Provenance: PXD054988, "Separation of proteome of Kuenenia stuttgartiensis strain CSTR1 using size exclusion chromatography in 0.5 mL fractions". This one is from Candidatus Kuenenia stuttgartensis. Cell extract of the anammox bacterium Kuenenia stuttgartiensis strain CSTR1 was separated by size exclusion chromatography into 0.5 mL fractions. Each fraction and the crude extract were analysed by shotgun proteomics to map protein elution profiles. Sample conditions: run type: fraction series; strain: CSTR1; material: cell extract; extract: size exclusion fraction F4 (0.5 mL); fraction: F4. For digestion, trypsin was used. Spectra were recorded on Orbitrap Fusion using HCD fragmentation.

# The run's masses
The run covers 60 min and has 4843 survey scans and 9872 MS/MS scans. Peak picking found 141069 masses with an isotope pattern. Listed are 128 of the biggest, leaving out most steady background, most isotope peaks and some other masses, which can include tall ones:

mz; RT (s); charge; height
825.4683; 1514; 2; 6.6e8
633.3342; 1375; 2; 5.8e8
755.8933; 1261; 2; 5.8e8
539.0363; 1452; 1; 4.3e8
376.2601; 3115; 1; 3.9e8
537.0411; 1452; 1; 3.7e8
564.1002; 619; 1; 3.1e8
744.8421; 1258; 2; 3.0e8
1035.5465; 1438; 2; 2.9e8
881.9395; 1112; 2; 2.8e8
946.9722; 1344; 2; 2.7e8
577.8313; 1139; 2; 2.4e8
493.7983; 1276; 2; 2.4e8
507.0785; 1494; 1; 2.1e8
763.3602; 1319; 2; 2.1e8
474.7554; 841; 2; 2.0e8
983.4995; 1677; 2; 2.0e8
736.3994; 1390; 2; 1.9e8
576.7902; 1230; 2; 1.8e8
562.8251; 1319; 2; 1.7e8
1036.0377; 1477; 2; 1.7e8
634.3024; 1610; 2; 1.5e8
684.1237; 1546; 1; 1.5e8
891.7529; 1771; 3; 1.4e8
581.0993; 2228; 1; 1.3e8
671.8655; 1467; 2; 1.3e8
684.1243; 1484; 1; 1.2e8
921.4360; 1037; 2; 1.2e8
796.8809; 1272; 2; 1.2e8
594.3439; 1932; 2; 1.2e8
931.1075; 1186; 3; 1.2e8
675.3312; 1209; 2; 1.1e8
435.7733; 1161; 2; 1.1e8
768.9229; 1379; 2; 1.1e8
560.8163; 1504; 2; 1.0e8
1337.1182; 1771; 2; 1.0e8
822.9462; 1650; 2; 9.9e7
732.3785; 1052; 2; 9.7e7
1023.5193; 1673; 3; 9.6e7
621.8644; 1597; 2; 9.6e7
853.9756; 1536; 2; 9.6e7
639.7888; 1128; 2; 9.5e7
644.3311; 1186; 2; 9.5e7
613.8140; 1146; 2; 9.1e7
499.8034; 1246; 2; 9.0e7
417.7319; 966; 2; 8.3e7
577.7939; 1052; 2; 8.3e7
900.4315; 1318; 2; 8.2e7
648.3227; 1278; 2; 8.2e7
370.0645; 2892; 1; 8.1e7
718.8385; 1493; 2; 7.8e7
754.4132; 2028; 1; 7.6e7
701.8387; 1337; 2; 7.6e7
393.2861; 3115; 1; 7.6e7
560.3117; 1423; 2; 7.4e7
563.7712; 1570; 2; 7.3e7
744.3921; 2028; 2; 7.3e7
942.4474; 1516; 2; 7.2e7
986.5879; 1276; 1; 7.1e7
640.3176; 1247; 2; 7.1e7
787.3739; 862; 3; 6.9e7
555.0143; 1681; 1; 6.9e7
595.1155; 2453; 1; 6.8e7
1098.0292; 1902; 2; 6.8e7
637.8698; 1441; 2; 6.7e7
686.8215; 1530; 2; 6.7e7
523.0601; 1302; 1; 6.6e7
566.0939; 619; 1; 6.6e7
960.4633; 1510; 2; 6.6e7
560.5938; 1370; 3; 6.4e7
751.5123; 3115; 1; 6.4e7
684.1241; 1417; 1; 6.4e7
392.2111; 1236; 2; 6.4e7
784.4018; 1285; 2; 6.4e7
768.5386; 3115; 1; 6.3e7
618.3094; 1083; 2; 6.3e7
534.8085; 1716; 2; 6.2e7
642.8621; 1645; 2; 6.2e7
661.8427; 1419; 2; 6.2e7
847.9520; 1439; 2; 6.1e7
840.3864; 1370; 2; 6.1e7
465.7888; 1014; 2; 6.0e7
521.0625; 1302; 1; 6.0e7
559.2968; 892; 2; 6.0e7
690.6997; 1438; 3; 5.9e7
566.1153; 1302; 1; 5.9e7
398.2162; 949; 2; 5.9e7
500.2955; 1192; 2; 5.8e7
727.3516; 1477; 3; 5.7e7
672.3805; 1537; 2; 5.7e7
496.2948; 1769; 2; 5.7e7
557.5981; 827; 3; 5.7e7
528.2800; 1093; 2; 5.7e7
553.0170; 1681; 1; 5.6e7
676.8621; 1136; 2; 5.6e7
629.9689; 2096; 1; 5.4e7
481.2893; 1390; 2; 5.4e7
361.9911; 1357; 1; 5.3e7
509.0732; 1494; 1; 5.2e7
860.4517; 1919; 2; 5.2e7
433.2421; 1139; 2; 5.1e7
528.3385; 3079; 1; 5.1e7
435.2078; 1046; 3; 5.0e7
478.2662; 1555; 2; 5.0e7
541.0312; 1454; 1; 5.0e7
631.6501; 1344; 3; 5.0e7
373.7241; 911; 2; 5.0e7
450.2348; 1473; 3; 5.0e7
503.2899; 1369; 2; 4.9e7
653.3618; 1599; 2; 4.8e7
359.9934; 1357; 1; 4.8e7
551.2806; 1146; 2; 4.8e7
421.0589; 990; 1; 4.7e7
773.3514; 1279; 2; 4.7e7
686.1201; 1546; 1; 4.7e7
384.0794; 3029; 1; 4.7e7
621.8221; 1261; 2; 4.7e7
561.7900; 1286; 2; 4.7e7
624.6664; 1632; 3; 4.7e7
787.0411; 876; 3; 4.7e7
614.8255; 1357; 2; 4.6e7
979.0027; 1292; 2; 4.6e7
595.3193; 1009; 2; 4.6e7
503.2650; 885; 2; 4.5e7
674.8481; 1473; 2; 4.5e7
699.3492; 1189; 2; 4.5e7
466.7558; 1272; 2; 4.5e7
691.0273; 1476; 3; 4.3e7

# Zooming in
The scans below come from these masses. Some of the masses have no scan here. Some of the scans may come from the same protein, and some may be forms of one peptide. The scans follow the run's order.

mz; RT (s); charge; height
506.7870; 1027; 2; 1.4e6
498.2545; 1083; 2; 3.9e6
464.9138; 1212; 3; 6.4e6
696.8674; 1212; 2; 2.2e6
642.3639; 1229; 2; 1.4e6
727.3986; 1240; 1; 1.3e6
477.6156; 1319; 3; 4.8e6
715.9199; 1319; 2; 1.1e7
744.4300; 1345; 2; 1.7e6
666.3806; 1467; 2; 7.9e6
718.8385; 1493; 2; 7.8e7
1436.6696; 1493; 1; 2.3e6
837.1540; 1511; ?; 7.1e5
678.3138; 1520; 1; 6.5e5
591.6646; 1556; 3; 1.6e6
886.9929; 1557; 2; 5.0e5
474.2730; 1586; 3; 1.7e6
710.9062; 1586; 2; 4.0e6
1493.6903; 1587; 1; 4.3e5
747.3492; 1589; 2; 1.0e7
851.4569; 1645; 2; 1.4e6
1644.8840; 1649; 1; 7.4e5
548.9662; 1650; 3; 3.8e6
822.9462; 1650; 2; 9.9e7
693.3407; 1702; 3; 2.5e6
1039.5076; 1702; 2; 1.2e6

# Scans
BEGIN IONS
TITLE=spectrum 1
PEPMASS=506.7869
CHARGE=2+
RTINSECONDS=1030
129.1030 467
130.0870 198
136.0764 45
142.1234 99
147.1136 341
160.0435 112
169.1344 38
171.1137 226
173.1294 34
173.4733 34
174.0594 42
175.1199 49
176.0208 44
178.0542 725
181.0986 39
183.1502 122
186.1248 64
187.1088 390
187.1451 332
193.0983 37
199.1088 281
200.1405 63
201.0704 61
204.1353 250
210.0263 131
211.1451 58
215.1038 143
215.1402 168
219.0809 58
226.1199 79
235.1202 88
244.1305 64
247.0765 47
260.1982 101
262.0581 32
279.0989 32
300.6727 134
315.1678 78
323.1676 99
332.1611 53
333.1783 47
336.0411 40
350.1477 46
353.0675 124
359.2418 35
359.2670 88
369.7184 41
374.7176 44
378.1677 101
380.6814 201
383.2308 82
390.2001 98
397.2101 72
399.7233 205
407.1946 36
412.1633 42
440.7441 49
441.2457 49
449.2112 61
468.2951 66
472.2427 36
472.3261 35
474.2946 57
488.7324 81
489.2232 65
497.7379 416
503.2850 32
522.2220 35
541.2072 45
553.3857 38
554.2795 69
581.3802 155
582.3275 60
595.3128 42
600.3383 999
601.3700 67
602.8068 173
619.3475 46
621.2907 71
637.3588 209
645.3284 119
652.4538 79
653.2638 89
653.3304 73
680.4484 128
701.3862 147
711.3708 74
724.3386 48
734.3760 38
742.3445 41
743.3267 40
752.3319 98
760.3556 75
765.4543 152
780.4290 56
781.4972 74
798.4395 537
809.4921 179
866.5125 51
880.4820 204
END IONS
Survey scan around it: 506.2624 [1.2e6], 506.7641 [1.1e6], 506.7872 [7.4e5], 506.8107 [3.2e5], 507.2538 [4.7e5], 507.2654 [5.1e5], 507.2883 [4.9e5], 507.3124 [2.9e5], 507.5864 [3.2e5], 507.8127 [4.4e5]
Possible peptides:
- ITPTPLGEGK	0.99
From: Formate--tetrahydrofolate ligase (ftsH, Q1PUK7, Kuenenia stuttgartiensis)
Identified fragments:
* 600.3383 = y6+
* 798.4395 = y8+
* 129.1030 = y1-H2O+
* 187.1088 = y2-NH3+
* 147.1136 = y1+
* 187.1451 = a2+
* 204.1353 = y2+
* 399.7233 = y8++
* 130.0870 = y1-NH3+
* 215.1402 = b2+
* 701.3862 = y7+
* 300.6727 = y6++
* 390.2001 = y4+
* 315.1678 = y3-H2O+
* 397.2101 = internal TPTP
* 186.1248 = y2-H2O+
* 582.3275 = y6-H2O+
* 780.4290 = y8-H2O+
* 441.2457 = y9-H2O++
* 333.1783 = y3+
* 595.3128 = internal PTPLGE
* 503.2850 = y5+

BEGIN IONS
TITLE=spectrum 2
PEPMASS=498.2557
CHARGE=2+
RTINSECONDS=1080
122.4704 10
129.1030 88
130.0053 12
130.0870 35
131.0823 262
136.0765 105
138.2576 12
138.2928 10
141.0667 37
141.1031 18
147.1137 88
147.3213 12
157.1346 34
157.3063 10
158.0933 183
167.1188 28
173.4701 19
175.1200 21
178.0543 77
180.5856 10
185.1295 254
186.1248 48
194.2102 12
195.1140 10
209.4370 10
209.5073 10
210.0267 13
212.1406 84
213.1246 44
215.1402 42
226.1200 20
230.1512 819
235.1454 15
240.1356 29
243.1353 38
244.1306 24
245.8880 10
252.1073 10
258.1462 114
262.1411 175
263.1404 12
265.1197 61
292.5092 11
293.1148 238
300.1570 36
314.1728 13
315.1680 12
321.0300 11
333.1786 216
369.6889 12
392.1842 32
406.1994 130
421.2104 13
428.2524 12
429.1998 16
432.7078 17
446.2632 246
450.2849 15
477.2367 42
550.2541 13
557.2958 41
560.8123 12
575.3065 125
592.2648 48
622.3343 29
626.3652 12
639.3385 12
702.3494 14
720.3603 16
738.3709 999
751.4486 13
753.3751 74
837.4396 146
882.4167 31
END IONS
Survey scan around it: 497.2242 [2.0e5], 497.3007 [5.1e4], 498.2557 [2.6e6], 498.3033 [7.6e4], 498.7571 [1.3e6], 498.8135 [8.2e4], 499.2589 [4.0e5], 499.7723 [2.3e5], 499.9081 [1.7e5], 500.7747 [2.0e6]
Possible peptides:
- (cam)-TVYELADK	0.85
From: Formate--tetrahydrofolate ligase (ftsH, Q1PUK7, Kuenenia stuttgartiensis)
Identified fragments:
* 738.3709 = y6+
* 230.1512 = a2+
* 131.0823 = a1+
* 185.1295 = internal LA
* 446.2632 = y4+
* 293.1148 = internal YE
* 333.1786 = y3+
* 262.1411 = y2+
* 837.4396 = y7+
* 406.1994 = internal YEL
* 575.3065 = y5+
* 258.1462 = b2+
* 136.0765 = Y immonium
* 147.1137 = y1+
* 129.1030 = y1-H2O+
* 265.1197 = internal YE-CO
* 477.2367 = internal YELA
* 215.1402 = internal EL-CO
* 557.2958 = y5-H2O+
* 243.1353 = internal EL
* 300.1570 = internal LAD
* 130.0870 = y1-NH3+
* 157.1346 = internal LA-CO
* 392.1842 = internal VYE
* 240.1356 = b2-H2O+
* 244.1306 = y2-H2O+
* 720.3603 = y6-H2O+
* 429.1998 = internal ELAD
* 235.1454 = internal VY-CO
* 421.2104 = b3+
* 550.2541 = b4+
* 314.1728 = internal ELA
* 263.1404 = internal VY
* 315.1680 = y3-H2O+
* 428.2524 = y4-H2O+
* 369.6889 = y6++

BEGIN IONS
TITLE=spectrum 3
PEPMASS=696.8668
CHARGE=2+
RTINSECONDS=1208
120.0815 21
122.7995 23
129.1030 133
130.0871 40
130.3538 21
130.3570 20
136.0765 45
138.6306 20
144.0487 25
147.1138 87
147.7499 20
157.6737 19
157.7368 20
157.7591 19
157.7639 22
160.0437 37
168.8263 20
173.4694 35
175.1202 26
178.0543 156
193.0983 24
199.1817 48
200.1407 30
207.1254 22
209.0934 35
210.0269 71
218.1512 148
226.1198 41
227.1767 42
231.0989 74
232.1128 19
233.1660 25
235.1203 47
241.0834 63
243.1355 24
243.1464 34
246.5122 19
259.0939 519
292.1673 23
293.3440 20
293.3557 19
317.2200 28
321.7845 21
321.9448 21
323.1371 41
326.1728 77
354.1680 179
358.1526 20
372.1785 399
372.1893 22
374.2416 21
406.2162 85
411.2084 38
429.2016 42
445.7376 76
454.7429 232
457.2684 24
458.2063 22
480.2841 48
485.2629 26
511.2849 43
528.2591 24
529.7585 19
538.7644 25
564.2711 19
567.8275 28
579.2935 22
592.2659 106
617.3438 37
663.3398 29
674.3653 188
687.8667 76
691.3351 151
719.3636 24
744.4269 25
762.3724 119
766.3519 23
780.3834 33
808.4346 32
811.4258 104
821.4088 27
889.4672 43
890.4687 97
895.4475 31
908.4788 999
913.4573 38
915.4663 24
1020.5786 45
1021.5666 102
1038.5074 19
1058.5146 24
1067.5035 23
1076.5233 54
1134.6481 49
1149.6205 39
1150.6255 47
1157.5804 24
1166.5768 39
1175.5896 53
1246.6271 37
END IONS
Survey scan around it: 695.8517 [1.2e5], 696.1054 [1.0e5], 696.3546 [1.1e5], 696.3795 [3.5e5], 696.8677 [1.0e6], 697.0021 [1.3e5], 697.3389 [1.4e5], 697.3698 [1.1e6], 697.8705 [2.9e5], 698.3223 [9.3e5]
Possible peptides:
- EELLPHGHYVAK	0.99
From: Formate--tetrahydrofolate ligase (ftsH, Q1PUK7, Kuenenia stuttgartiensis)
Identified fragments:
* 908.4788 = y8+
* 259.0939 = b2+
* 372.1785 = b3+
* 454.7429 = y8++
* 674.3653 = y6+
* 354.1680 = b3-H2O+
* 691.3351 = internal PHGHYV
* 218.1512 = y2+
* 129.1030 = y1-H2O+
* 592.2659 = internal PHGHY
* 811.4258 = y7+
* 1021.5666 = y9+
* 147.1138 = y1+
* 406.2162 = y7++
* 687.8667 = parent-H2O++
* 231.0989 = a2+
* 241.0834 = b2-H2O+
* 1076.5233 = b9+
* 1175.5896 = b10+
* 1134.6481 = y10+
* 199.1817 = internal LL-CO
* 480.2841 = y4+
* 235.1203 = internal PH
* 136.0765 = Y immonium
* 511.2849 = y9++
* 227.1767 = internal LL
* 429.2016 = internal PHGH
* 130.0871 = y1-NH3+
* 913.4573 = b8+
* 617.3438 = y5+
* 1246.6271 = b11+
* 895.4475 = b8-H2O+
* 200.1407 = y2-H2O+
* 317.2200 = y3+
* 567.8275 = y10++
* 485.2629 = b4+
* 538.7644 = b9++
* 1058.5146 = b9-H2O+
* 457.2684 = a4+
* 1157.5804 = b10-H2O+
* 243.1355 = internal EL
* 207.1254 = internal PH-CO
* 579.2935 = b10-H2O++
* 358.1526 = internal GHY
* 529.7585 = b9-H2O++

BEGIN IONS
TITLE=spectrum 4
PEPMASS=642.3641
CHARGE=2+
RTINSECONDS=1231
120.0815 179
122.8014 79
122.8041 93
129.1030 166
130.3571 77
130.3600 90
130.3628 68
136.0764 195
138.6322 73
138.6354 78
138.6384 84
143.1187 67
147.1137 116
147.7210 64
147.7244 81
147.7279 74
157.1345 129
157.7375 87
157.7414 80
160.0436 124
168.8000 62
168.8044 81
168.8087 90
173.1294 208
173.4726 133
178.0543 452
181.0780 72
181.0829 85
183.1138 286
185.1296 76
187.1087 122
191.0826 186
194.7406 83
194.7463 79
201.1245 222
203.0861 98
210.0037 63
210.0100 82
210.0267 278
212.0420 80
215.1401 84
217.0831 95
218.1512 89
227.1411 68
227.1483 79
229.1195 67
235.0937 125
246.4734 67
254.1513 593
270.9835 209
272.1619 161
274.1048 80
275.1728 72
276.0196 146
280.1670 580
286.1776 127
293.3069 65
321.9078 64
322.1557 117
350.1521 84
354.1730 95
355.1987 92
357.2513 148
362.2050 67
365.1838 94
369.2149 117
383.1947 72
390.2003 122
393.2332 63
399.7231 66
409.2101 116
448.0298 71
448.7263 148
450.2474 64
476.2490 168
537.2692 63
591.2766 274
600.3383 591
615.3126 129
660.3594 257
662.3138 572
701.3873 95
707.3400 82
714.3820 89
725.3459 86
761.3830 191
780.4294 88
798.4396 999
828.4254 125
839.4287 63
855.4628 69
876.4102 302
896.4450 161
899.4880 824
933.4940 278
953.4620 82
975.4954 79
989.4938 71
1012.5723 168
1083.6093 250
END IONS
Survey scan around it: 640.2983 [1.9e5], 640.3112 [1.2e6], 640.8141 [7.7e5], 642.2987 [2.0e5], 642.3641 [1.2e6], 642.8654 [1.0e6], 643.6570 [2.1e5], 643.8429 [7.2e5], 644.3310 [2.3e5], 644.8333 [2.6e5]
Against scan 1, the neutral mass is about 271.15 Da heavier. Recurring here: that scan's y1+, y4+, y6+, y7+, y8+ and y8++.
Possible peptides:
- VTAITPTPLGEGK	0.99
From: Formate--tetrahydrofolate ligase (ftsH, Q1PUK7, Kuenenia stuttgartiensis)
Identified fragments:
* 798.4396 = y8+
* 899.4880 = y9+
* 254.1513 = b3-H2O+
* 600.3383 = y6+
* 183.1138 = b2-H2O+
* 1083.6093 = y11+
* 201.1245 = b2+
* 173.1294 = a2+
* 1012.5723 = y10+
* 129.1030 = y1-H2O+
* 272.1619 = b3+
* 286.1776 = internal TAI
* 187.1087 = y2-NH3+
* 390.2003 = y4+
* 369.2149 = internal TPLG
* 147.1137 = y1+
* 701.3873 = y7+
* 780.4294 = y8-H2O+
* 399.7231 = y8++
* 450.2474 = y9++

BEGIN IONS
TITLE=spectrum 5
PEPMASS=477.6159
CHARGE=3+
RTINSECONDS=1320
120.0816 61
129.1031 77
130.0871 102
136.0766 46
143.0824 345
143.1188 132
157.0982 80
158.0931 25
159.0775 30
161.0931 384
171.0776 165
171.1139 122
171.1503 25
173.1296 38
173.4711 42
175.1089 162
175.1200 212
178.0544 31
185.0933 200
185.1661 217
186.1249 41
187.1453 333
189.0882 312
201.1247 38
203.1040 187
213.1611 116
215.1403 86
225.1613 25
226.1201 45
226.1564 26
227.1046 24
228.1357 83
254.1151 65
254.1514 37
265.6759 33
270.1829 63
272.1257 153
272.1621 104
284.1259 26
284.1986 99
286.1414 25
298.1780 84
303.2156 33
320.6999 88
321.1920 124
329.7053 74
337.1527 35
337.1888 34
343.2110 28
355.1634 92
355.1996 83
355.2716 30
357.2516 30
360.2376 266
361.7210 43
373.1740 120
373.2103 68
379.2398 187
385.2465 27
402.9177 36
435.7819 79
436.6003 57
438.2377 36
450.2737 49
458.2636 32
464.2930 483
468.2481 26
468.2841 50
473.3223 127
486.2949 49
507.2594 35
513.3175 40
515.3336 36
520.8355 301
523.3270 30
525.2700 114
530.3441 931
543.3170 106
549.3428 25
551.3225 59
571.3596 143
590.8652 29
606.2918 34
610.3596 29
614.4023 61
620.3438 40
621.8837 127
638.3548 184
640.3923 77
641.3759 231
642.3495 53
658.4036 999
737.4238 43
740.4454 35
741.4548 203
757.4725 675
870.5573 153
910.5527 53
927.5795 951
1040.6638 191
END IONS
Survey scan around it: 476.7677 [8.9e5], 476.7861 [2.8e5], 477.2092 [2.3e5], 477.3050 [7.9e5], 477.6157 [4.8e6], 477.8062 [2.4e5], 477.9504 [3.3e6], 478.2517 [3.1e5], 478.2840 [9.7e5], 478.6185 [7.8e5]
Possible peptides:
- STTTIGLVQGLGKR	0.99
From: Formate--tetrahydrofolate ligase (ftsH, Q1PUK7, Kuenenia stuttgartiensis)
Identified fragments:
* 658.4036 = y6+
* 927.5795 = y9+
* 530.3441 = y5+
* 757.4725 = y7+
* 464.2930 = y9++
* 161.0931 = a2+
* 187.1453 = internal TI-CO
* 189.0882 = b2+
* 520.8355 = y10++
* 360.2376 = y3+
* 641.3759 = y6-NH3+
* 185.1661 = internal LV-CO
* 175.1200 = y1+
* 185.0933 = internal TT-H2O
* 1040.6638 = y10+
* 203.1040 = internal TT
* 379.2398 = y7++
* 171.0776 = b2-H2O+
* 175.1089 = internal TT-CO
* 870.5573 = y8+
* 272.1257 = b3-H2O+
* 571.3596 = y11++
* 143.1188 = internal IG-CO
* 621.8837 = y12++
* 473.3223 = y4+
* 321.1920 = y6-NH3++
* 171.1139 = internal IG
* 373.1740 = b4-H2O+
* 213.1611 = internal LV
* 272.1621 = internal TIG
* 284.1986 = internal IGL
* 215.1403 = internal TI
* 228.1357 = internal VQ
* 435.7819 = y8++
* 329.7053 = y6++
* 373.2103 = internal TTIG
* 270.1829 = internal GLV
* 910.5527 = y9-NH3+
* 186.1249 = internal GK
* 513.3175 = y5-NH3+
* 254.1514 = internal TIG-H2O
* 740.4454 = y7-NH3+
* 265.6759 = y5++
* 303.2156 = y2+
* 343.2110 = y3-NH3+
* 385.2465 = internal TIGL
* 158.0931 = y1-NH3+

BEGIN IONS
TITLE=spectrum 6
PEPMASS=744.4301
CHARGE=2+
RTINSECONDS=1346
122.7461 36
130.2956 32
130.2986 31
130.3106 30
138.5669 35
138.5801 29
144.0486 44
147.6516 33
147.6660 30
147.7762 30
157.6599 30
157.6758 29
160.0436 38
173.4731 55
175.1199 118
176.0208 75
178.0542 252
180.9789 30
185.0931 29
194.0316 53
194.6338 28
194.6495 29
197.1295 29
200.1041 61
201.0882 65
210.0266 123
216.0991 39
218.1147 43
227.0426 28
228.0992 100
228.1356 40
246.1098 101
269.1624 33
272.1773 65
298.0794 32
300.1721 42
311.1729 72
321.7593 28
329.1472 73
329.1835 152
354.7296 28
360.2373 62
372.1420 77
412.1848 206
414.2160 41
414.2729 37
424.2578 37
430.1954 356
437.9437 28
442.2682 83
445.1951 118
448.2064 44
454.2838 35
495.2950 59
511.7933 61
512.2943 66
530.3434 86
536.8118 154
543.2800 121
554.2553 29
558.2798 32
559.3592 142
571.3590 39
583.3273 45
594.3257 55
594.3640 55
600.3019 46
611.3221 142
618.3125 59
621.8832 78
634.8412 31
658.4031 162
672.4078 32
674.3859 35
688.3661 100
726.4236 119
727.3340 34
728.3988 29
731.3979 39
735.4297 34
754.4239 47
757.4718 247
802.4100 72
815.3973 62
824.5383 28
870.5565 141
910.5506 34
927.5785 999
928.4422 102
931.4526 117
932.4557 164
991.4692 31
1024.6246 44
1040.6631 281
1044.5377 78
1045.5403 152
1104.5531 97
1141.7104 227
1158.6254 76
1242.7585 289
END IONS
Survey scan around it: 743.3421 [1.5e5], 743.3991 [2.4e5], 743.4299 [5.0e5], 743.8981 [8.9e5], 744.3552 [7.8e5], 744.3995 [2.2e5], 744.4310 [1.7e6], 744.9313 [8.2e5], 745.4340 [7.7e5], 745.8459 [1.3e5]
Relative to scan 5, the neutral mass is about 57.02 Da heavier. The peaks in common include that scan's y5+, y6+, y7+, y8+, y9+, y10+, y11++ and y12++. Moved by the same mass: that scan's b2+ to 246.1098.
Possible peptides:
- (cam)-STTTIGLVQGLGKR	0.85
From: Formate--tetrahydrofolate ligase (ftsH, Q1PUK7, Kuenenia stuttgartiensis)
Identified fragments:
* 927.5785 = y9+
* 430.1954 = b4-H2O+
* 1242.7585 = y12+
* 1040.6631 = y10+
* 757.4718 = y7+
* 1141.7104 = y11+
* 658.4031 = y6+
* 870.5565 = y8+
* 543.2800 = b5-H2O+
* 175.1199 = y1+
* 246.1098 = b2+
* 228.0992 = b2-H2O+
* 530.3434 = y5+
* 621.8832 = y12++
* 329.1472 = b3-H2O+
* 360.2373 = y3+
* 618.3125 = b6+
* 600.3019 = b6-H2O+
* 448.2064 = b4+
* 218.1147 = a2+
* 228.1356 = internal VQ
* 571.3590 = y11++
* 731.3979 = b7+
* 910.5506 = y9-NH3+
* 735.4297 = parent-H2O++
* 672.4078 = y13++

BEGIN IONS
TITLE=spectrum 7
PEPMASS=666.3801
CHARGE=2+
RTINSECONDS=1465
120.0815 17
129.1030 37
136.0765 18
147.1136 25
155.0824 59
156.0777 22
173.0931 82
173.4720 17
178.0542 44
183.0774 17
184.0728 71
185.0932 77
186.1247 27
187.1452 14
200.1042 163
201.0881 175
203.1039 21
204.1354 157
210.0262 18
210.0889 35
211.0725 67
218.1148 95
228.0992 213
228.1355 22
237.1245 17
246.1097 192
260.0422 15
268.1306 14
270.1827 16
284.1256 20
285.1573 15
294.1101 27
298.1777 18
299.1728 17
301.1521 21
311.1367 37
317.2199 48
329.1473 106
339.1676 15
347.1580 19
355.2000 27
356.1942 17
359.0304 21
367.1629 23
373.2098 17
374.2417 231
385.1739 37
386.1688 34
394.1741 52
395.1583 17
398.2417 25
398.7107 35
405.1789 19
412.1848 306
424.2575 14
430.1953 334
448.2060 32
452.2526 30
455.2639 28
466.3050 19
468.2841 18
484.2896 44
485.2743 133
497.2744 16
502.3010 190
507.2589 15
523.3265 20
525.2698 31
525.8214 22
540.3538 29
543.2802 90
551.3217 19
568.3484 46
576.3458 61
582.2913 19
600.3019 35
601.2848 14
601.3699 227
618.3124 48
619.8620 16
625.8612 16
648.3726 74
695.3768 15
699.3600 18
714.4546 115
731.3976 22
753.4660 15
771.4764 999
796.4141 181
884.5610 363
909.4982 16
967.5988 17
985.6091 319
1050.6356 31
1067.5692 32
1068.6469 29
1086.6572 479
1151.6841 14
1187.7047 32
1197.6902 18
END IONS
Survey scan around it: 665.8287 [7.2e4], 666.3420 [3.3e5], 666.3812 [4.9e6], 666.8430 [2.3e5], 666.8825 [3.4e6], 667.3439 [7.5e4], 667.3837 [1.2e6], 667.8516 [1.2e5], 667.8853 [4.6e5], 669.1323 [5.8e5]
Relative to scan 5, this peptide measures about 99.08 Da lighter. Shifted by that mass: scan 5's y2+ to 204.1354, y4+ to 374.2417, y8+ to 771.4764.
Possible peptides:
- (cam)-STTTIGLVQGLGK	0.80
From: Formate--tetrahydrofolate ligase (ftsH, Q1PUK7, Kuenenia stuttgartiensis), if the peptide is right
Identified fragments:
* 771.4764 = y8+
* 1086.6572 = y11+
* 884.5610 = y9+
* 430.1953 = b4-H2O+
* 985.6091 = y10+
* 374.2417 = y4+
* 601.3699 = y6+
* 228.0992 = b2-H2O+
* 246.1097 = b2+
* 502.3010 = y5+
* 204.1354 = y2+
* 485.2743 = y5-NH3+
* 714.4546 = y7+
* 329.1473 = b3-H2O+
* 218.1148 = a2+
* 543.2802 = b5-H2O+
* 185.0932 = internal TT-H2O
* 317.2199 = y3+
* 618.3124 = b6+
* 129.1030 = y1-H2O+
* 600.3019 = b6-H2O+
* 1187.7047 = y12+
* 448.2060 = b4+
* 1068.6469 = y11-H2O+
* 186.1247 = y2-H2O+
* 398.2417 = internal GLVQ
* 147.1136 = y1+
* 731.3976 = b7+
* 228.1355 = internal VQ
* 203.1039 = internal TT
* 347.1580 = b3+
* 356.1942 = internal QGLG
* 299.1728 = internal QGL
* 373.2098 = internal TTIG
* 967.5988 = y10-H2O+
* 270.1827 = internal GLV
* 285.1573 = internal VQG

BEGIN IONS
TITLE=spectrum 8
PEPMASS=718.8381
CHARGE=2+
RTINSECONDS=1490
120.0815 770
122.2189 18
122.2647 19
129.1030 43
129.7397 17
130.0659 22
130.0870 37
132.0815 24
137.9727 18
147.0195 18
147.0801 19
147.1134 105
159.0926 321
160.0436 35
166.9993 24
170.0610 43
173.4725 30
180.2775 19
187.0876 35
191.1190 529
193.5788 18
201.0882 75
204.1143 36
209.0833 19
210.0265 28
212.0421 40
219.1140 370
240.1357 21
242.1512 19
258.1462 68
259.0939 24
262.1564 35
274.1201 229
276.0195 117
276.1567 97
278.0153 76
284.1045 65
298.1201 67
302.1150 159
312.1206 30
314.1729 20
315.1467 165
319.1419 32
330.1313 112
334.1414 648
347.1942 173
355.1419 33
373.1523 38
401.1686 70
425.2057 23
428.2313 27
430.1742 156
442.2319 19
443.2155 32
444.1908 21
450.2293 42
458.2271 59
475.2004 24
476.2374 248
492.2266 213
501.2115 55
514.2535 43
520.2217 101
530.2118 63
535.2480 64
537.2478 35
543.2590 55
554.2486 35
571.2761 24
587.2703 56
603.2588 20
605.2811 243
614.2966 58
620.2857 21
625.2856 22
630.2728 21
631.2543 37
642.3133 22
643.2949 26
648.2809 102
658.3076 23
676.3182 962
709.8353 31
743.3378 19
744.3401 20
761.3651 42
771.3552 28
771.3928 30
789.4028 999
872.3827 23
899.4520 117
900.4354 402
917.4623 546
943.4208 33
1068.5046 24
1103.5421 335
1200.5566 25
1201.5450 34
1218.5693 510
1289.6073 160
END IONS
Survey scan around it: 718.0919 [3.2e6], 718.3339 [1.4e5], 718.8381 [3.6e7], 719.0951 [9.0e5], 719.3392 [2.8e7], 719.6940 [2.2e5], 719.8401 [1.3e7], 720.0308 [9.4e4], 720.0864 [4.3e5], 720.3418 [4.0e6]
Possible peptides:
- FADWQIAEEAEK	0.99
From: Formate--tetrahydrofolate ligase (ftsH, Q1PUK7, Kuenenia stuttgartiensis)
Identified fragments:
* 789.4028 = y7+
* 676.3182 = y6+
* 120.0815 = F immonium
* 334.1414 = b3+
* 917.4623 = y8+
* 191.1190 = a2+
* 1218.5693 = y10+
* 900.4354 = y8-NH3+
* 219.1140 = b2+
* 1103.5421 = y9+
* 159.0926 = W immonium
* 476.2374 = y4+
* 605.2811 = y5+
* 274.1201 = internal DW-CO
* 492.2266 = a4+
* 347.1942 = y3+
* 315.1467 = internal WQ
* 1289.6073 = y11+
* 302.1150 = internal DW
* 430.1742 = internal DWQ
* 899.4520 = y8-H2O+
* 330.1313 = internal AEE
* 147.1134 = y1+
* 648.2809 = b5+
* 520.2217 = b4+
* 276.1567 = y2+
* 201.0882 = internal AE
* 401.1686 = internal AEEA
* 258.1462 = y2-H2O+
* 458.2271 = y4-H2O+
* 587.2703 = y5-H2O+
* 501.2115 = internal ADWQ
* 543.2590 = internal DWQI
* 129.1030 = y1-H2O+
* 761.3651 = b6+
* 450.2293 = y8-H2O++
* 373.1523 = internal ADW
* 130.0870 = y1-NH3+
* 631.2543 = b5-NH3+
* 1201.5450 = y10-NH3+
* 443.2155 = internal IAEE
* 709.8353 = parent-H2O++
* 771.3928 = y7-H2O+
* 312.1206 = internal AEE-H2O
* 428.2313 = internal WQI
* 1200.5566 = y10-H2O+
* 259.0939 = internal EE
* 658.3076 = y6-H2O+
* 620.2857 = a5+
* 630.2728 = b5-H2O+
* 314.1729 = internal IAE
* 744.3401 = b6-NH3+
* 442.2319 = internal QIAE
* 242.1512 = internal QI

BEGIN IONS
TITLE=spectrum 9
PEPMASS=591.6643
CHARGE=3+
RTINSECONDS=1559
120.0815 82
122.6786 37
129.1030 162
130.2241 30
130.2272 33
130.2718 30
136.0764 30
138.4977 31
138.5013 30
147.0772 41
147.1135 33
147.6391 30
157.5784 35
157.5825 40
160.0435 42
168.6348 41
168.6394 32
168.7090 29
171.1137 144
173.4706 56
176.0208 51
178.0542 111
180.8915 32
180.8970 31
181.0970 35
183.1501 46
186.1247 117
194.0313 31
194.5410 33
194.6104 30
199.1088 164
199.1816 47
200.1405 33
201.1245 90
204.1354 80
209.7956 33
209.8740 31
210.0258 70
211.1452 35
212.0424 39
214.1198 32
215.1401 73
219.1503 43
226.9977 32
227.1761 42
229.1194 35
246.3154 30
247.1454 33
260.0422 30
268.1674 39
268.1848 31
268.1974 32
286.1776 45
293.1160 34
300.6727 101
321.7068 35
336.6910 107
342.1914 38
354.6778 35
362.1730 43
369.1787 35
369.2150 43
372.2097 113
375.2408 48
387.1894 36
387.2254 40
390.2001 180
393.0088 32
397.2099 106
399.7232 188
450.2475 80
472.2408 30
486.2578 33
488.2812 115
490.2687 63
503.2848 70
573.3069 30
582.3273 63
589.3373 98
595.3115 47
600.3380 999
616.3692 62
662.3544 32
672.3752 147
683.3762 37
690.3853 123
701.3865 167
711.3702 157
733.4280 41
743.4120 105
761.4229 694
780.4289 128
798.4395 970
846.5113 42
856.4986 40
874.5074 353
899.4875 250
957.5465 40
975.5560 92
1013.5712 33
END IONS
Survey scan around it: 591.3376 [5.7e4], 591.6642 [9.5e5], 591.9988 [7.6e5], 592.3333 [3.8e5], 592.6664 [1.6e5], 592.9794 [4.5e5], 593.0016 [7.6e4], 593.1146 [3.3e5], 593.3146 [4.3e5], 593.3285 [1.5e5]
Compared with scan 4, the neutral mass is about 489.26 Da heavier. Shared peaks include scan 4's y1+, y4+, y6+, y7+, y8+, y8++, y9+ and y9++. Moved by the same mass: scan 4's b2+ to 690.3853 (b6+ here), b3+ to 761.4229 (b7+ here).
Possible peptides:
- KFVDVTAITPTPLGEGK	0.99
From: Formate--tetrahydrofolate ligase (ftsH, Q1PUK7, Kuenenia stuttgartiensis)
Identified fragments:
* 600.3380 = y6+
* 798.4395 = y8+
* 761.4229 = b7+
* 874.5074 = b8+
* 899.4875 = y9+
* 399.7232 = y8++
* 390.2001 = y4+
* 701.3865 = y7+
* 199.1088 = internal TP
* 129.1030 = y1-H2O+
* 672.3752 = b6-H2O+
* 171.1137 = internal LG
* 780.4289 = y8-H2O+
* 690.3853 = b6+
* 186.1247 = y2-H2O+
* 488.2812 = b9++
* 372.2097 = b7-H2O++
* 336.6910 = b6-H2O++
* 397.2099 = internal TPTP
* 743.4120 = b7-H2O+
* 300.6727 = y6++
* 589.3373 = b5+
* 975.5560 = b9+
* 201.1245 = internal VT
* 120.0815 = F immonium
* 204.1354 = y2+
* 450.2475 = y9++
* 215.1401 = internal IT
* 503.2848 = y5+
* 490.2687 = b4+
* 582.3273 = y6-H2O+
* 375.2408 = b3+
* 595.3115 = internal PTPLGE
* 183.1501 = internal PL-CO
* 286.1776 = internal TAI
* 219.1503 = internal FV-CO
* 362.1730 = internal FVD
* 369.2150 = internal TPLG
* 846.5113 = a8+
* 733.4280 = a7+
* 957.5465 = b9-H2O+
* 387.2254 = internal TAIT
* 856.4986 = b8-H2O+
* 268.1674 = internal PLG
* 342.1914 = y7-H2O++
* 683.3762 = y7-H2O+
* 387.1894 = internal DVTA
* 181.0970 = internal TP-H2O
* 211.1452 = internal PL
* 247.1454 = internal FV
* 147.1135 = y1+
* 486.2578 = y5-NH3+

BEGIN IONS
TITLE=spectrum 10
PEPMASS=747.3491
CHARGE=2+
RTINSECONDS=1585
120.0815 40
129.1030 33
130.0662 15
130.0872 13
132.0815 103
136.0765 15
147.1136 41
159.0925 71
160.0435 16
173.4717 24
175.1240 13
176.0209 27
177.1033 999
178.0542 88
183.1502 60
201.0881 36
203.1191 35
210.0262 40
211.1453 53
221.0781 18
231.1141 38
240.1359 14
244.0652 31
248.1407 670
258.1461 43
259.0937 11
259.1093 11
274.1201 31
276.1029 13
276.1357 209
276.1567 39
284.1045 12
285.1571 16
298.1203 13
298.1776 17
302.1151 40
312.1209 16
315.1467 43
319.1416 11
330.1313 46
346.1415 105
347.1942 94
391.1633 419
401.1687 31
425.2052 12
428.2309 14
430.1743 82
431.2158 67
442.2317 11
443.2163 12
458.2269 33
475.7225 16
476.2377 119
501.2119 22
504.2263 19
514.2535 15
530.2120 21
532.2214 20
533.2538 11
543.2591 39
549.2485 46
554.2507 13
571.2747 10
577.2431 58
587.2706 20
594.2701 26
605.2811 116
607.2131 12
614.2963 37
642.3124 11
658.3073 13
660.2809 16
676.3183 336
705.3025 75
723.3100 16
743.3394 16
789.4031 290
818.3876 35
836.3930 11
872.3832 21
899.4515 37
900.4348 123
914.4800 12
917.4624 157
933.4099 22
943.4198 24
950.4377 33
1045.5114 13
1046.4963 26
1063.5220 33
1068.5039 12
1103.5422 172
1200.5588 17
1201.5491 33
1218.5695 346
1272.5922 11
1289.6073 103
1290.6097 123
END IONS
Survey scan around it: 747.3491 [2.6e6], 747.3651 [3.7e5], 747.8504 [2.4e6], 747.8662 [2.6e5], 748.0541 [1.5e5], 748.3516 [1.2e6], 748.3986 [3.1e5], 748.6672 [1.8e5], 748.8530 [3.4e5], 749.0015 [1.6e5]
Against scan 8, the neutral mass is about 57.02 Da heavier. Recurring here: that scan's y4+, y5+, y6+, y7+, y8+, y9+, y10+ and y11+. Shifted by that mass: that scan's b2+ to 276.1357, b3+ to 391.1633, b4+ to 577.2431, b5+ to 705.3025, b6+ to 818.3876.
Possible peptides:
- (cam)-FADWQIAEEAEK	0.85
From: Formate--tetrahydrofolate ligase (ftsH, Q1PUK7, Kuenenia stuttgartiensis)
Identified fragments:
* 177.1033 = a1+
* 248.1407 = a2+
* 391.1633 = b3+
* 1218.5695 = y10+
* 676.3183 = y6+
* 789.4031 = y7+
* 276.1357 = b2+
* 1103.5422 = y9+
* 917.4624 = y8+
* 900.4348 = y8-NH3+
* 1290.6097 = y11+ M+1
* 476.2377 = y4+
* 605.2811 = y5+
* 1289.6073 = y11+
* 347.1942 = y3+
* 430.1743 = internal DWQ
* 705.3025 = b5+
* 159.0925 = W immonium
* 577.2431 = b4+
* 330.1313 = internal AEE
* 549.2485 = a4+
* 258.1461 = y2-H2O+
* 315.1467 = internal WQ
* 147.1136 = y1+
* 302.1151 = internal DW
* 120.0815 = F immonium
* 543.2591 = internal DWQI
* 276.1567 = y2+
* 899.4515 = y8-H2O+
* 201.0881 = internal AE
* 818.3876 = b6+
* 458.2269 = y4-H2O+
* 1201.5491 = y10-NH3+
* 129.1030 = y1-H2O+
* 401.1687 = internal AEEA
* 274.1201 = internal DW-CO
* 501.2119 = internal ADWQ
* 587.2706 = y5-H2O+
* 1200.5588 = y10-H2O+
* 312.1209 = internal AEE-H2O
* 428.2309 = internal WQI
* 130.0872 = y1-NH3+
* 658.3073 = y6-H2O+
* 443.2163 = internal IAEE
* 259.0937 = internal EE
* 442.2317 = internal QIAE
* 1272.5922 = y11-NH3+

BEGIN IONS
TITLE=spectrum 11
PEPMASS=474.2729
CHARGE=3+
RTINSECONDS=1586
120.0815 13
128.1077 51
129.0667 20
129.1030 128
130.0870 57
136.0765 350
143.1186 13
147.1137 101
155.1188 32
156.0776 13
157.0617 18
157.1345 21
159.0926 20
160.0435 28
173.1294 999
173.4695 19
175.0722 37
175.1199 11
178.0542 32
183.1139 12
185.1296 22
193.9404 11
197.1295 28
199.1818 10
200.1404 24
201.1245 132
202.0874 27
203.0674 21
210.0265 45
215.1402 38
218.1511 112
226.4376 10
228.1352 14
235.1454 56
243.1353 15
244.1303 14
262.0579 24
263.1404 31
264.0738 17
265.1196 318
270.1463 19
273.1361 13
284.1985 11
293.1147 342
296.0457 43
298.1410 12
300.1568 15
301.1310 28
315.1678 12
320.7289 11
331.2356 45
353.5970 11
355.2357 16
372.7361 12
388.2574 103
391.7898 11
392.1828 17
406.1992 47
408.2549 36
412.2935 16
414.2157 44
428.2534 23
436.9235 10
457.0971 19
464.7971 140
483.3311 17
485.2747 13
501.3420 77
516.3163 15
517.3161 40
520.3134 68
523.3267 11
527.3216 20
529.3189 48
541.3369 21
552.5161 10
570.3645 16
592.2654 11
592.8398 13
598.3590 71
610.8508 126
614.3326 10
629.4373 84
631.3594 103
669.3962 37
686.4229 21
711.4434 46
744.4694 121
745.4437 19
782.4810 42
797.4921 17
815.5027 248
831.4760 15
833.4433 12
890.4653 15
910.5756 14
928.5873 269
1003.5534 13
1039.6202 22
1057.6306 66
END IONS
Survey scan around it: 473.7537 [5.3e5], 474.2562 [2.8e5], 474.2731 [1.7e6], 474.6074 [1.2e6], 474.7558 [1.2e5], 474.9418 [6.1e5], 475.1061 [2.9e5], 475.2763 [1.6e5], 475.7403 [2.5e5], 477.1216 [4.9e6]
Possible peptides:
- TVYELADKLGLAK	0.99
From: Formate--tetrahydrofolate ligase (ftsH, Q1PUK7, Kuenenia stuttgartiensis)
Identified fragments:
* 173.1294 = a2+
* 136.0765 = Y immonium
* 293.1147 = internal YE
* 265.1196 = internal YE-CO
* 928.5873 = y9+
* 815.5027 = y8+
* 464.7971 = y9++
* 201.1245 = b2+
* 129.1030 = y1-H2O+
* 610.8508 = y11++
* 744.4694 = y7+
* 218.1511 = y2+
* 388.2574 = y4+
* 147.1137 = y1+
* 629.4373 = y6+
* 501.3420 = y5+
* 520.3134 = y10-H2O++
* 1057.6306 = y10+
* 130.0870 = y1-NH3+
* 235.1454 = internal VY-CO
* 529.3189 = y10++
* 406.1992 = internal YEL
* 331.2356 = y3+
* 215.1402 = internal EL-CO
* 408.2549 = y8++
* 263.1404 = internal VY
* 200.1404 = y2-H2O+
* 428.2534 = internal LADK
* 185.1296 = internal LA
* 1039.6202 = y10-H2O+
* 157.1345 = internal LA-CO
* 797.4921 = y8-H2O+
* 392.1828 = internal VYE
* 412.2935 = internal KLGL
* 355.2357 = internal LGLA
* 300.1568 = internal LAD
* 243.1353 = internal EL
* 910.5756 = y9-H2O+
* 244.1303 = internal DK
* 372.7361 = y7++
* 183.1139 = b2-H2O+
* 315.1678 = internal ADK
* 284.1985 = internal LGL

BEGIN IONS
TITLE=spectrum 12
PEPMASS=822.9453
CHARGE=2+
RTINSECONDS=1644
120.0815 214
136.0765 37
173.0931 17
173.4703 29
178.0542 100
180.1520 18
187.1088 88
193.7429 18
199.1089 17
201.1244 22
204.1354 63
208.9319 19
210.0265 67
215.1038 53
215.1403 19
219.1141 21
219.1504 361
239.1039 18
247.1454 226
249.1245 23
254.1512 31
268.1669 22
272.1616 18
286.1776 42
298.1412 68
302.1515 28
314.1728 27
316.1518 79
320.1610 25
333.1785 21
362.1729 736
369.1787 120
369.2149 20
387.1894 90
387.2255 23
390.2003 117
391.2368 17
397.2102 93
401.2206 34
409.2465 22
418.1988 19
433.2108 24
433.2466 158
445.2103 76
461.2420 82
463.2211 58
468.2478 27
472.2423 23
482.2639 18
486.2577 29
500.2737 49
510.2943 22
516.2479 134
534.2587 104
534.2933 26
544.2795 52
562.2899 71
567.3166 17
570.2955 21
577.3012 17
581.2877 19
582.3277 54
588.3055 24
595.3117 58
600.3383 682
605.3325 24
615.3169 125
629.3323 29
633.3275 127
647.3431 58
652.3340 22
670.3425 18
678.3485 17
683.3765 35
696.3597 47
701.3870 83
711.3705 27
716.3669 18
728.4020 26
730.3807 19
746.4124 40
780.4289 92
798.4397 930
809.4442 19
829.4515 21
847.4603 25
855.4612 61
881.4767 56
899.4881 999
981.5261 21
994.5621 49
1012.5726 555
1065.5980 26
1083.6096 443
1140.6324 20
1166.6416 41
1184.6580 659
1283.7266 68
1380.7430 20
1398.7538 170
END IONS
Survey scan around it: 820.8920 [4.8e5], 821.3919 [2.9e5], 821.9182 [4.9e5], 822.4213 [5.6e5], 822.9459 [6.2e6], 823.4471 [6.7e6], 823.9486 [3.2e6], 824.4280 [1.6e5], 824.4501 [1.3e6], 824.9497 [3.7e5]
Compared with scan 9, this peptide measures about 128.10 Da lighter. Recurring here: that scan's y2+, y4+, y6+, y7+, y8+ and y9+. Moved by the same mass: scan 9's b3+ to 247.1454 (b2+ here), b4+ to 362.1729 (b3+ here), b5+ to 461.2420 (b4+ here), b6+ to 562.2899 (b5+ here), b7+ to 633.3275 (b6+ here).
Possible peptides:
- FVDVTAITPTPLGEGK	0.99
From: Formate--tetrahydrofolate ligase (ftsH, Q1PUK7, Kuenenia stuttgartiensis)
Identified fragments:
* 899.4881 = y9+
* 798.4397 = y8+
* 362.1729 = b3+
* 600.3383 = y6+
* 1184.6580 = y12+
* 1012.5726 = y10+
* 1083.6096 = y11+
* 219.1504 = a2+
* 247.1454 = b2+
* 120.0815 = F immonium
* 1398.7538 = y14+
* 433.2466 = a4+
* 633.3275 = b6+
* 615.3169 = b6-H2O+
* 390.2003 = y4+
* 397.2102 = internal TPTP
* 780.4289 = y8-H2O+
* 387.1894 = internal DVTA
* 187.1088 = y2-NH3+
* 701.3870 = y7+
* 461.2420 = b4+
* 316.1518 = y3-NH3+
* 562.2899 = b5+
* 1283.7266 = y13+
* 204.1354 = y2+
* 595.3117 = internal PTPLGE
* 881.4767 = y9-H2O+
* 582.3277 = y6-H2O+
* 215.1038 = internal VD
* 544.2795 = b5-H2O+
* 994.5621 = y10-H2O+
* 286.1776 = internal TAI
* 1166.6416 = y12-H2O+
* 746.4124 = b7+
* 683.3765 = y7-H2O+
* 254.1512 = internal VTA-H2O
* 486.2577 = y5-NH3+
* 314.1728 = internal VDV
* 1065.5980 = y11-H2O+
* 728.4020 = b7-H2O+
* 534.2933 = a5+
* 847.4603 = b8+
* 605.3325 = a6+
* 387.2255 = internal TAIT
* 201.1244 = internal VT
* 268.1669 = internal PLG
* 409.2465 = internal PTPL
* 333.1785 = y3+
* 829.4515 = b8-H2O+
* 1380.7430 = y14-H2O+
* 369.2149 = internal TPLG
* 215.1403 = internal IT
* 272.1616 = internal VTA
* 199.1089 = internal TP
* 173.0931 = internal TA

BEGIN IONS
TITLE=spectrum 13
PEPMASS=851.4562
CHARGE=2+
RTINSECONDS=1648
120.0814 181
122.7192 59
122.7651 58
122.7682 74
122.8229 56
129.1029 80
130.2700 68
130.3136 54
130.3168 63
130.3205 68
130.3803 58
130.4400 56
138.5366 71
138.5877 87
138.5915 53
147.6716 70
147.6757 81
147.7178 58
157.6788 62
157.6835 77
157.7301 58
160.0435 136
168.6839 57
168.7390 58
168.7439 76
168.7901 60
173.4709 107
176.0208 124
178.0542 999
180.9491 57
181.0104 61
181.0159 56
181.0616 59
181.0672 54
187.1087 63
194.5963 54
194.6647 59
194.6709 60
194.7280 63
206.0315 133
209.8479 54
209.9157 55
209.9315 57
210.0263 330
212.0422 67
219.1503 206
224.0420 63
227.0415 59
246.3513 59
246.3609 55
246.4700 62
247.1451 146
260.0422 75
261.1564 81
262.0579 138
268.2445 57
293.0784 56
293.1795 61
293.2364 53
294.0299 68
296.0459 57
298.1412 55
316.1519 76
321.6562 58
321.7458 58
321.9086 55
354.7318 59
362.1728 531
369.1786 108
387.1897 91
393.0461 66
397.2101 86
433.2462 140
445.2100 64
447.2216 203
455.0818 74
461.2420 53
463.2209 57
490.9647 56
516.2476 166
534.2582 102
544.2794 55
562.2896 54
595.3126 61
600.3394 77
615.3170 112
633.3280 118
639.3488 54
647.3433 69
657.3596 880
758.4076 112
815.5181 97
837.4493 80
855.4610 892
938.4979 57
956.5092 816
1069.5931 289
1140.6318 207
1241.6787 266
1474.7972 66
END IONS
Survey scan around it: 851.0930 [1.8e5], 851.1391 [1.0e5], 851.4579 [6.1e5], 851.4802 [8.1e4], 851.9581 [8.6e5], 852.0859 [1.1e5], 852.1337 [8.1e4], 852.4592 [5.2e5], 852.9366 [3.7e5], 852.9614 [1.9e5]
Possible peptides:
- FVDVTAITPTPLGE(cam)GK	0.45
- FVDVTAITPTPLGEGK(cam)	0.25
Same sequence; the site is what is uncertain.
From: Formate--tetrahydrofolate ligase (ftsH, Q1PUK7, Kuenenia stuttgartiensis), if the peptide is right
Identified fragments for the leading candidate:
* 855.4610 = y8+
* 657.3596 = y6+
* 956.5092 = y9+
* 362.1728 = b3+
* 1069.5931 = y10+
* 1241.6787 = y12+
* 1140.6318 = y11+
* 219.1503 = a2+
* 447.2216 = y4+
* 120.0814 = F immonium
* 247.1451 = b2+
* 433.2462 = a4+
* 633.3280 = b6+
* 615.3170 = b6-H2O+
* 758.4076 = y7+
* 387.1897 = internal DVTA
* 397.2101 = internal TPTP
* 129.1029 = y1-H2O+
* 837.4493 = y8-H2O+
* 316.1519 = internal DVT
* 187.1087 = y2-NH3+
* 938.4979 = y9-H2O+
* 298.1412 = internal DVT-H2O
* 544.2794 = b5-H2O+
* 562.2896 = b5+
* 639.3488 = y6-H2O+
* 461.2420 = b4+

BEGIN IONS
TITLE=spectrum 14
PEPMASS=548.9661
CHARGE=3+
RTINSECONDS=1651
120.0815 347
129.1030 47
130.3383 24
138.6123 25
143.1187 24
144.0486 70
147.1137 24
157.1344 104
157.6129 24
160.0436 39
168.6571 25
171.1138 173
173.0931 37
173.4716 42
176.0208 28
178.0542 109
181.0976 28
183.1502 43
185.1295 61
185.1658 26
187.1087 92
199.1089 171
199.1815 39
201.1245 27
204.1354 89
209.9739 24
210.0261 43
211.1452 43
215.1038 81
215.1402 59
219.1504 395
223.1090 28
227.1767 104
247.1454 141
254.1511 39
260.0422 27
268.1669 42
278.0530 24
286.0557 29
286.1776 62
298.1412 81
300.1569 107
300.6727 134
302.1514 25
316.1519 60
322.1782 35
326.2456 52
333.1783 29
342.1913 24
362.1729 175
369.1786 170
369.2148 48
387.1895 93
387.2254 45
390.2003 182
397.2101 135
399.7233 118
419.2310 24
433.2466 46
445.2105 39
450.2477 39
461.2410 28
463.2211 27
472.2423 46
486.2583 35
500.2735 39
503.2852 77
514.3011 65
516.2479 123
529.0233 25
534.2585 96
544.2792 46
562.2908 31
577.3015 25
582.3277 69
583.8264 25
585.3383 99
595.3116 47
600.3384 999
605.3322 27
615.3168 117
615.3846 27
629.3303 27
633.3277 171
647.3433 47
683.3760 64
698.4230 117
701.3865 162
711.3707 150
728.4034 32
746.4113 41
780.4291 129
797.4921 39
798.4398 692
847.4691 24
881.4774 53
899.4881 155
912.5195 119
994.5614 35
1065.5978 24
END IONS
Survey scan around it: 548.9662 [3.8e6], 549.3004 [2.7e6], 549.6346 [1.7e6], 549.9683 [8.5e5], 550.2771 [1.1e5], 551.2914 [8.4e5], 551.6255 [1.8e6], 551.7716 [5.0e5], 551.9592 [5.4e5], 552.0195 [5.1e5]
Same neutral mass as scan 12, at another charge and at about the same time. Recurring here: that scan's b7+, y2+, y3+, y4+, y6+, y7+, y8+ and y9+.
Possible peptides:
- FVDVTAITPTPLGEGK	0.99
From: Formate--tetrahydrofolate ligase (ftsH, Q1PUK7, Kuenenia stuttgartiensis)
Identified fragments:
* 600.3384 = y6+
* 798.4398 = y8+
* 219.1504 = a2+
* 120.0815 = F immonium
* 390.2003 = y4+
* 362.1729 = b3+
* 171.1138 = internal LG
* 199.1089 = internal TP
* 633.3277 = b6+
* 701.3865 = y7+
* 899.4881 = y9+
* 247.1454 = b2+
* 397.2101 = internal TPTP
* 300.6727 = y6++
* 780.4291 = y8-H2O+
* 399.7233 = y8++
* 615.3168 = b6-H2O+
* 300.1569 = internal TPT
* 157.1344 = internal AI-CO
* 387.1895 = internal DVTA
* 187.1087 = y2-NH3+
* 204.1354 = y2+
* 215.1038 = internal VD
* 503.2852 = y5+
* 582.3277 = y6-H2O+
* 683.3760 = y7-H2O+
* 286.1776 = internal TAI
* 185.1295 = internal AI
* 316.1519 = y3-NH3+
* 215.1402 = internal IT
* 881.4774 = y9-H2O+
* 369.2148 = internal TPLG
* 595.3116 = internal PTPLGE
* 129.1030 = y1-H2O+
* 544.2792 = b5-H2O+
* 433.2466 = a4+
* 387.2254 = internal TAIT
* 183.1502 = internal PL-CO
* 211.1452 = internal PL
* 268.1669 = internal PLG
* 746.4113 = b7+
* 450.2477 = y9++
* 173.0931 = internal TA
* 486.2583 = y5-NH3+
* 994.5614 = y10-H2O+
* 728.4034 = b7-H2O+
* 562.2908 = b5+
* 333.1783 = y3+
* 181.0976 = internal TP-H2O
* 461.2410 = b4+
* 605.3322 = a6+
* 201.1245 = internal VT
* 583.8264 = y12-H2O++
* 143.1187 = internal LG-CO
* 1065.5978 = y11-H2O+
* 342.1913 = y7-H2O++
* 147.1137 = y1+

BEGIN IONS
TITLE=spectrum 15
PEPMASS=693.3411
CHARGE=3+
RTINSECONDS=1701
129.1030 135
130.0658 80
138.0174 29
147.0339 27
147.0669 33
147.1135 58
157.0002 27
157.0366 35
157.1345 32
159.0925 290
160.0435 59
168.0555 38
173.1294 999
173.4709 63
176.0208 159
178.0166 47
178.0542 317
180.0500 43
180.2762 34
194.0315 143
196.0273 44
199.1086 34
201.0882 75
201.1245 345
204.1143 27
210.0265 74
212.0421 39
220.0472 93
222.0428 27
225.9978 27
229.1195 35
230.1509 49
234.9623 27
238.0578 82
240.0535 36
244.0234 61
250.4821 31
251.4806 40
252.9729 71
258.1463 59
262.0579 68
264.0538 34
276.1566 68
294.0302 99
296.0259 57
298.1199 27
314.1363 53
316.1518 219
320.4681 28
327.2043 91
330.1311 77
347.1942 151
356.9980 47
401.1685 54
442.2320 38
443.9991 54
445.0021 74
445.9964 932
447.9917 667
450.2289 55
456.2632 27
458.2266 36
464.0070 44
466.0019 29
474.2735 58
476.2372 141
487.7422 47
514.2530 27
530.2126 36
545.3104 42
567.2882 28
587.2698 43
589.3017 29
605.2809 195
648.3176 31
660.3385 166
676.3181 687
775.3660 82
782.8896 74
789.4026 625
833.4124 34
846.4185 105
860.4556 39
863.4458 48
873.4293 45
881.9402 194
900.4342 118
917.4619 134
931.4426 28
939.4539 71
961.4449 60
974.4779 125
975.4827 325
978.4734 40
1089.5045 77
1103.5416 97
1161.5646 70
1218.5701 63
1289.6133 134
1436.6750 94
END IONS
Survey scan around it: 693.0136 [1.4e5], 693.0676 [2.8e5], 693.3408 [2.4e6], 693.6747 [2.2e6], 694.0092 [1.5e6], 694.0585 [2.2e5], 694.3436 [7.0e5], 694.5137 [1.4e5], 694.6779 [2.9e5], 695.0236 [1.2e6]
Relative to scan 10, this peptide measures about 584.32 Da heavier. The peaks in common include scan 10's y2+, y3+, y4+, y5+, y6+, y8+, y9+ and y10+. Moved by the same mass: that scan's b2+ to 860.4556 (b8+ here), b3+ to 975.4827 (b9+ here), b4+ to 1161.5646 (b10+ here), b5+ to 1289.6133 (b11+ here).
Possible peptides:
- SLDPTKFADWQIAEEAEK	0.99
From: Formate--tetrahydrofolate ligase (ftsH, Q1PUK7, Kuenenia stuttgartiensis)
Identified fragments:
* 173.1294 = a2+
* 676.3181 = y6+
* 201.1245 = b2+
* 975.4827 = b9+
* 159.0925 = W immonium
* 316.1518 = b3+
* 605.2809 = y5+
* 881.9402 = y15++
* 660.3385 = internal PTKFAD
* 347.1942 = y3+
* 476.2372 = y4+
* 129.1030 = y1-H2O+
* 1289.6133 = b11+
* 917.4619 = y8+
* 900.4342 = y8-NH3+
* 1103.5416 = y9+
* 1436.6750 = y12+
* 327.2043 = internal PTK
* 330.1311 = internal AEE
* 201.0882 = internal AE
* 782.8896 = y13++
* 939.4539 = y16++
* 1161.5646 = b10+
* 276.1566 = y2+
* 1218.5701 = y10+
* 258.1463 = y2-H2O+
* 147.1135 = y1+
* 474.2735 = internal PTKF
* 450.2289 = y8-H2O++
* 401.1685 = internal AEEA
* 314.1363 = internal DPT
* 230.1509 = internal TK
* 873.4293 = y15-NH3++
* 587.2698 = y5-H2O+
* 545.3104 = internal PTKFA
* 860.4556 = b8+
* 442.2320 = internal DPTK
* 458.2266 = y4-H2O+
* 229.1195 = internal LD
* 199.1086 = internal PT
* 833.4124 = y14++
* 514.2530 = b5+

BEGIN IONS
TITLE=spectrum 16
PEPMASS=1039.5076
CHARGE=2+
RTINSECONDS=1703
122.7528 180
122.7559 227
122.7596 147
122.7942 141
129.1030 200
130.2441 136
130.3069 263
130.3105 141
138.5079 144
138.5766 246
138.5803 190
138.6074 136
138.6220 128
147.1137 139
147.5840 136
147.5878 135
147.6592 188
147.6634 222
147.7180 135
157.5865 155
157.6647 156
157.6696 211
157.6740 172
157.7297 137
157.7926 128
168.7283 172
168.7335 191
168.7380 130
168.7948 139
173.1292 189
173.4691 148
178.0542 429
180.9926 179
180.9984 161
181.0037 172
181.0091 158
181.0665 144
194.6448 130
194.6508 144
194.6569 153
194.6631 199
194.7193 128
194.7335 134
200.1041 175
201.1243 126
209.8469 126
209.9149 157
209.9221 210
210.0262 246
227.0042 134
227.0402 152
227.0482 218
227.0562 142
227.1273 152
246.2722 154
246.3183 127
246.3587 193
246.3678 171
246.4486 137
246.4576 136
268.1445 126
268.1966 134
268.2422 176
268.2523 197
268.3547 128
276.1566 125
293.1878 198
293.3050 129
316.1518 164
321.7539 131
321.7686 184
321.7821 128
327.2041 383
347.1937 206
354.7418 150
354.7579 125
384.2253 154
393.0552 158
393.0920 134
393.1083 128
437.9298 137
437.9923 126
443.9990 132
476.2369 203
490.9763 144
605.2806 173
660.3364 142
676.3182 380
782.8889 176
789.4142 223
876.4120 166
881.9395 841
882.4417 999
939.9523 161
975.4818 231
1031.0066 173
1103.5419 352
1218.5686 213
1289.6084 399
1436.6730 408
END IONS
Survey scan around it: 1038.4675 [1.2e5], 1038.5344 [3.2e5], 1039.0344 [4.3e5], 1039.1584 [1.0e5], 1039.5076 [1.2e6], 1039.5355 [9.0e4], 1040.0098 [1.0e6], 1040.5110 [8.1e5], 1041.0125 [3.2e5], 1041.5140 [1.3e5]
Same neutral mass as scan 15, in a different charge state and at about the same time. Recurring here: scan 15's y4+, y5+, y6+, y9+, y10+, y12+, y13++ and y15++.
Possible peptides:
- SLDPTKFADWQIAEEAEK	0.99
From: Formate--tetrahydrofolate ligase (ftsH, Q1PUK7, Kuenenia stuttgartiensis)
Identified fragments:
* 882.4417 = y15++ M+1
* 881.9395 = y15++
* 1436.6730 = y12+
* 327.2041 = internal PTK
* 676.3182 = y6+
* 1103.5419 = y9+
* 975.4818 = b9+
* 789.4142 = b7+
* 1218.5686 = y10+
* 347.1937 = y3+
* 476.2369 = y4+
* 129.1030 = y1-H2O+
* 173.1292 = a2+
* 782.8889 = y13++
* 605.2806 = y5+
* 1031.0066 = parent-NH3++
* 316.1518 = b3+
* 660.3364 = internal PTKFAD
* 147.1137 = y1+
* 201.1243 = b2+
* 276.1566 = y2+

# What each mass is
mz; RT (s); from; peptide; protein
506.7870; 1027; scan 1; ITPTPLGEGK; ftsH
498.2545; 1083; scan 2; (cam)-TVYELADK; ftsH
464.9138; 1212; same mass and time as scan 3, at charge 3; EELLPHGHYVAK; ftsH
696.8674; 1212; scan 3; EELLPHGHYVAK; ftsH
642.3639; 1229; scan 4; VTAITPTPLGEGK; ftsH
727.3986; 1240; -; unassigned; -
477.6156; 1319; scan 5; STTTIGLVQGLGKR; ftsH
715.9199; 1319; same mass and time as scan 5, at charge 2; STTTIGLVQGLGKR; ftsH
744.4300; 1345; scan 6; (cam)-STTTIGLVQGLGKR; ftsH
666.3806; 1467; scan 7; (cam)-STTTIGLVQGLGK (uncertain); ftsH, if the peptide is right
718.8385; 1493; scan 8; FADWQIAEEAEK; ftsH
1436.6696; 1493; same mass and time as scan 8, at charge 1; FADWQIAEEAEK; ftsH
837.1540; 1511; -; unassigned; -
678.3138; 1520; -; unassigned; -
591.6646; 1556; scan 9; KFVDVTAITPTPLGEGK; ftsH
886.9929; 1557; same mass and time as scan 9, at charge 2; KFVDVTAITPTPLGEGK; ftsH
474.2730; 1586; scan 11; TVYELADKLGLAK; ftsH
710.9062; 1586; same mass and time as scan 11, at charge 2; TVYELADKLGLAK; ftsH
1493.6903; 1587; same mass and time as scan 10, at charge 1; (cam)-FADWQIAEEAEK; ftsH
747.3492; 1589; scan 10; (cam)-FADWQIAEEAEK; ftsH
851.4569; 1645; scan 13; FVDVTAITPTPLGE(cam)GK (only a guess); ftsH, if the peptide is right
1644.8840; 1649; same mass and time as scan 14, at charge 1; FVDVTAITPTPLGEGK; ftsH
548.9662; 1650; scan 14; FVDVTAITPTPLGEGK; ftsH
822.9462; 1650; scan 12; FVDVTAITPTPLGEGK; ftsH
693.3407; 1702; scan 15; SLDPTKFADWQIAEEAEK; ftsH
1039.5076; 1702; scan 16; SLDPTKFADWQIAEEAEK; ftsH

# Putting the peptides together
- Scans 1, 2, 3, 4, 5, 6, 8, 9, 10, 11, 12, 14, 15 and 16: 10 peptides of Formate--tetrahydrofolate ligase (ftsH, Q1PUK7, Kuenenia stuttgartiensis). These scans cover residues 2-19, 23-47 and 64-94 of its 587 residues. Scans 7 and 13 may belong here too.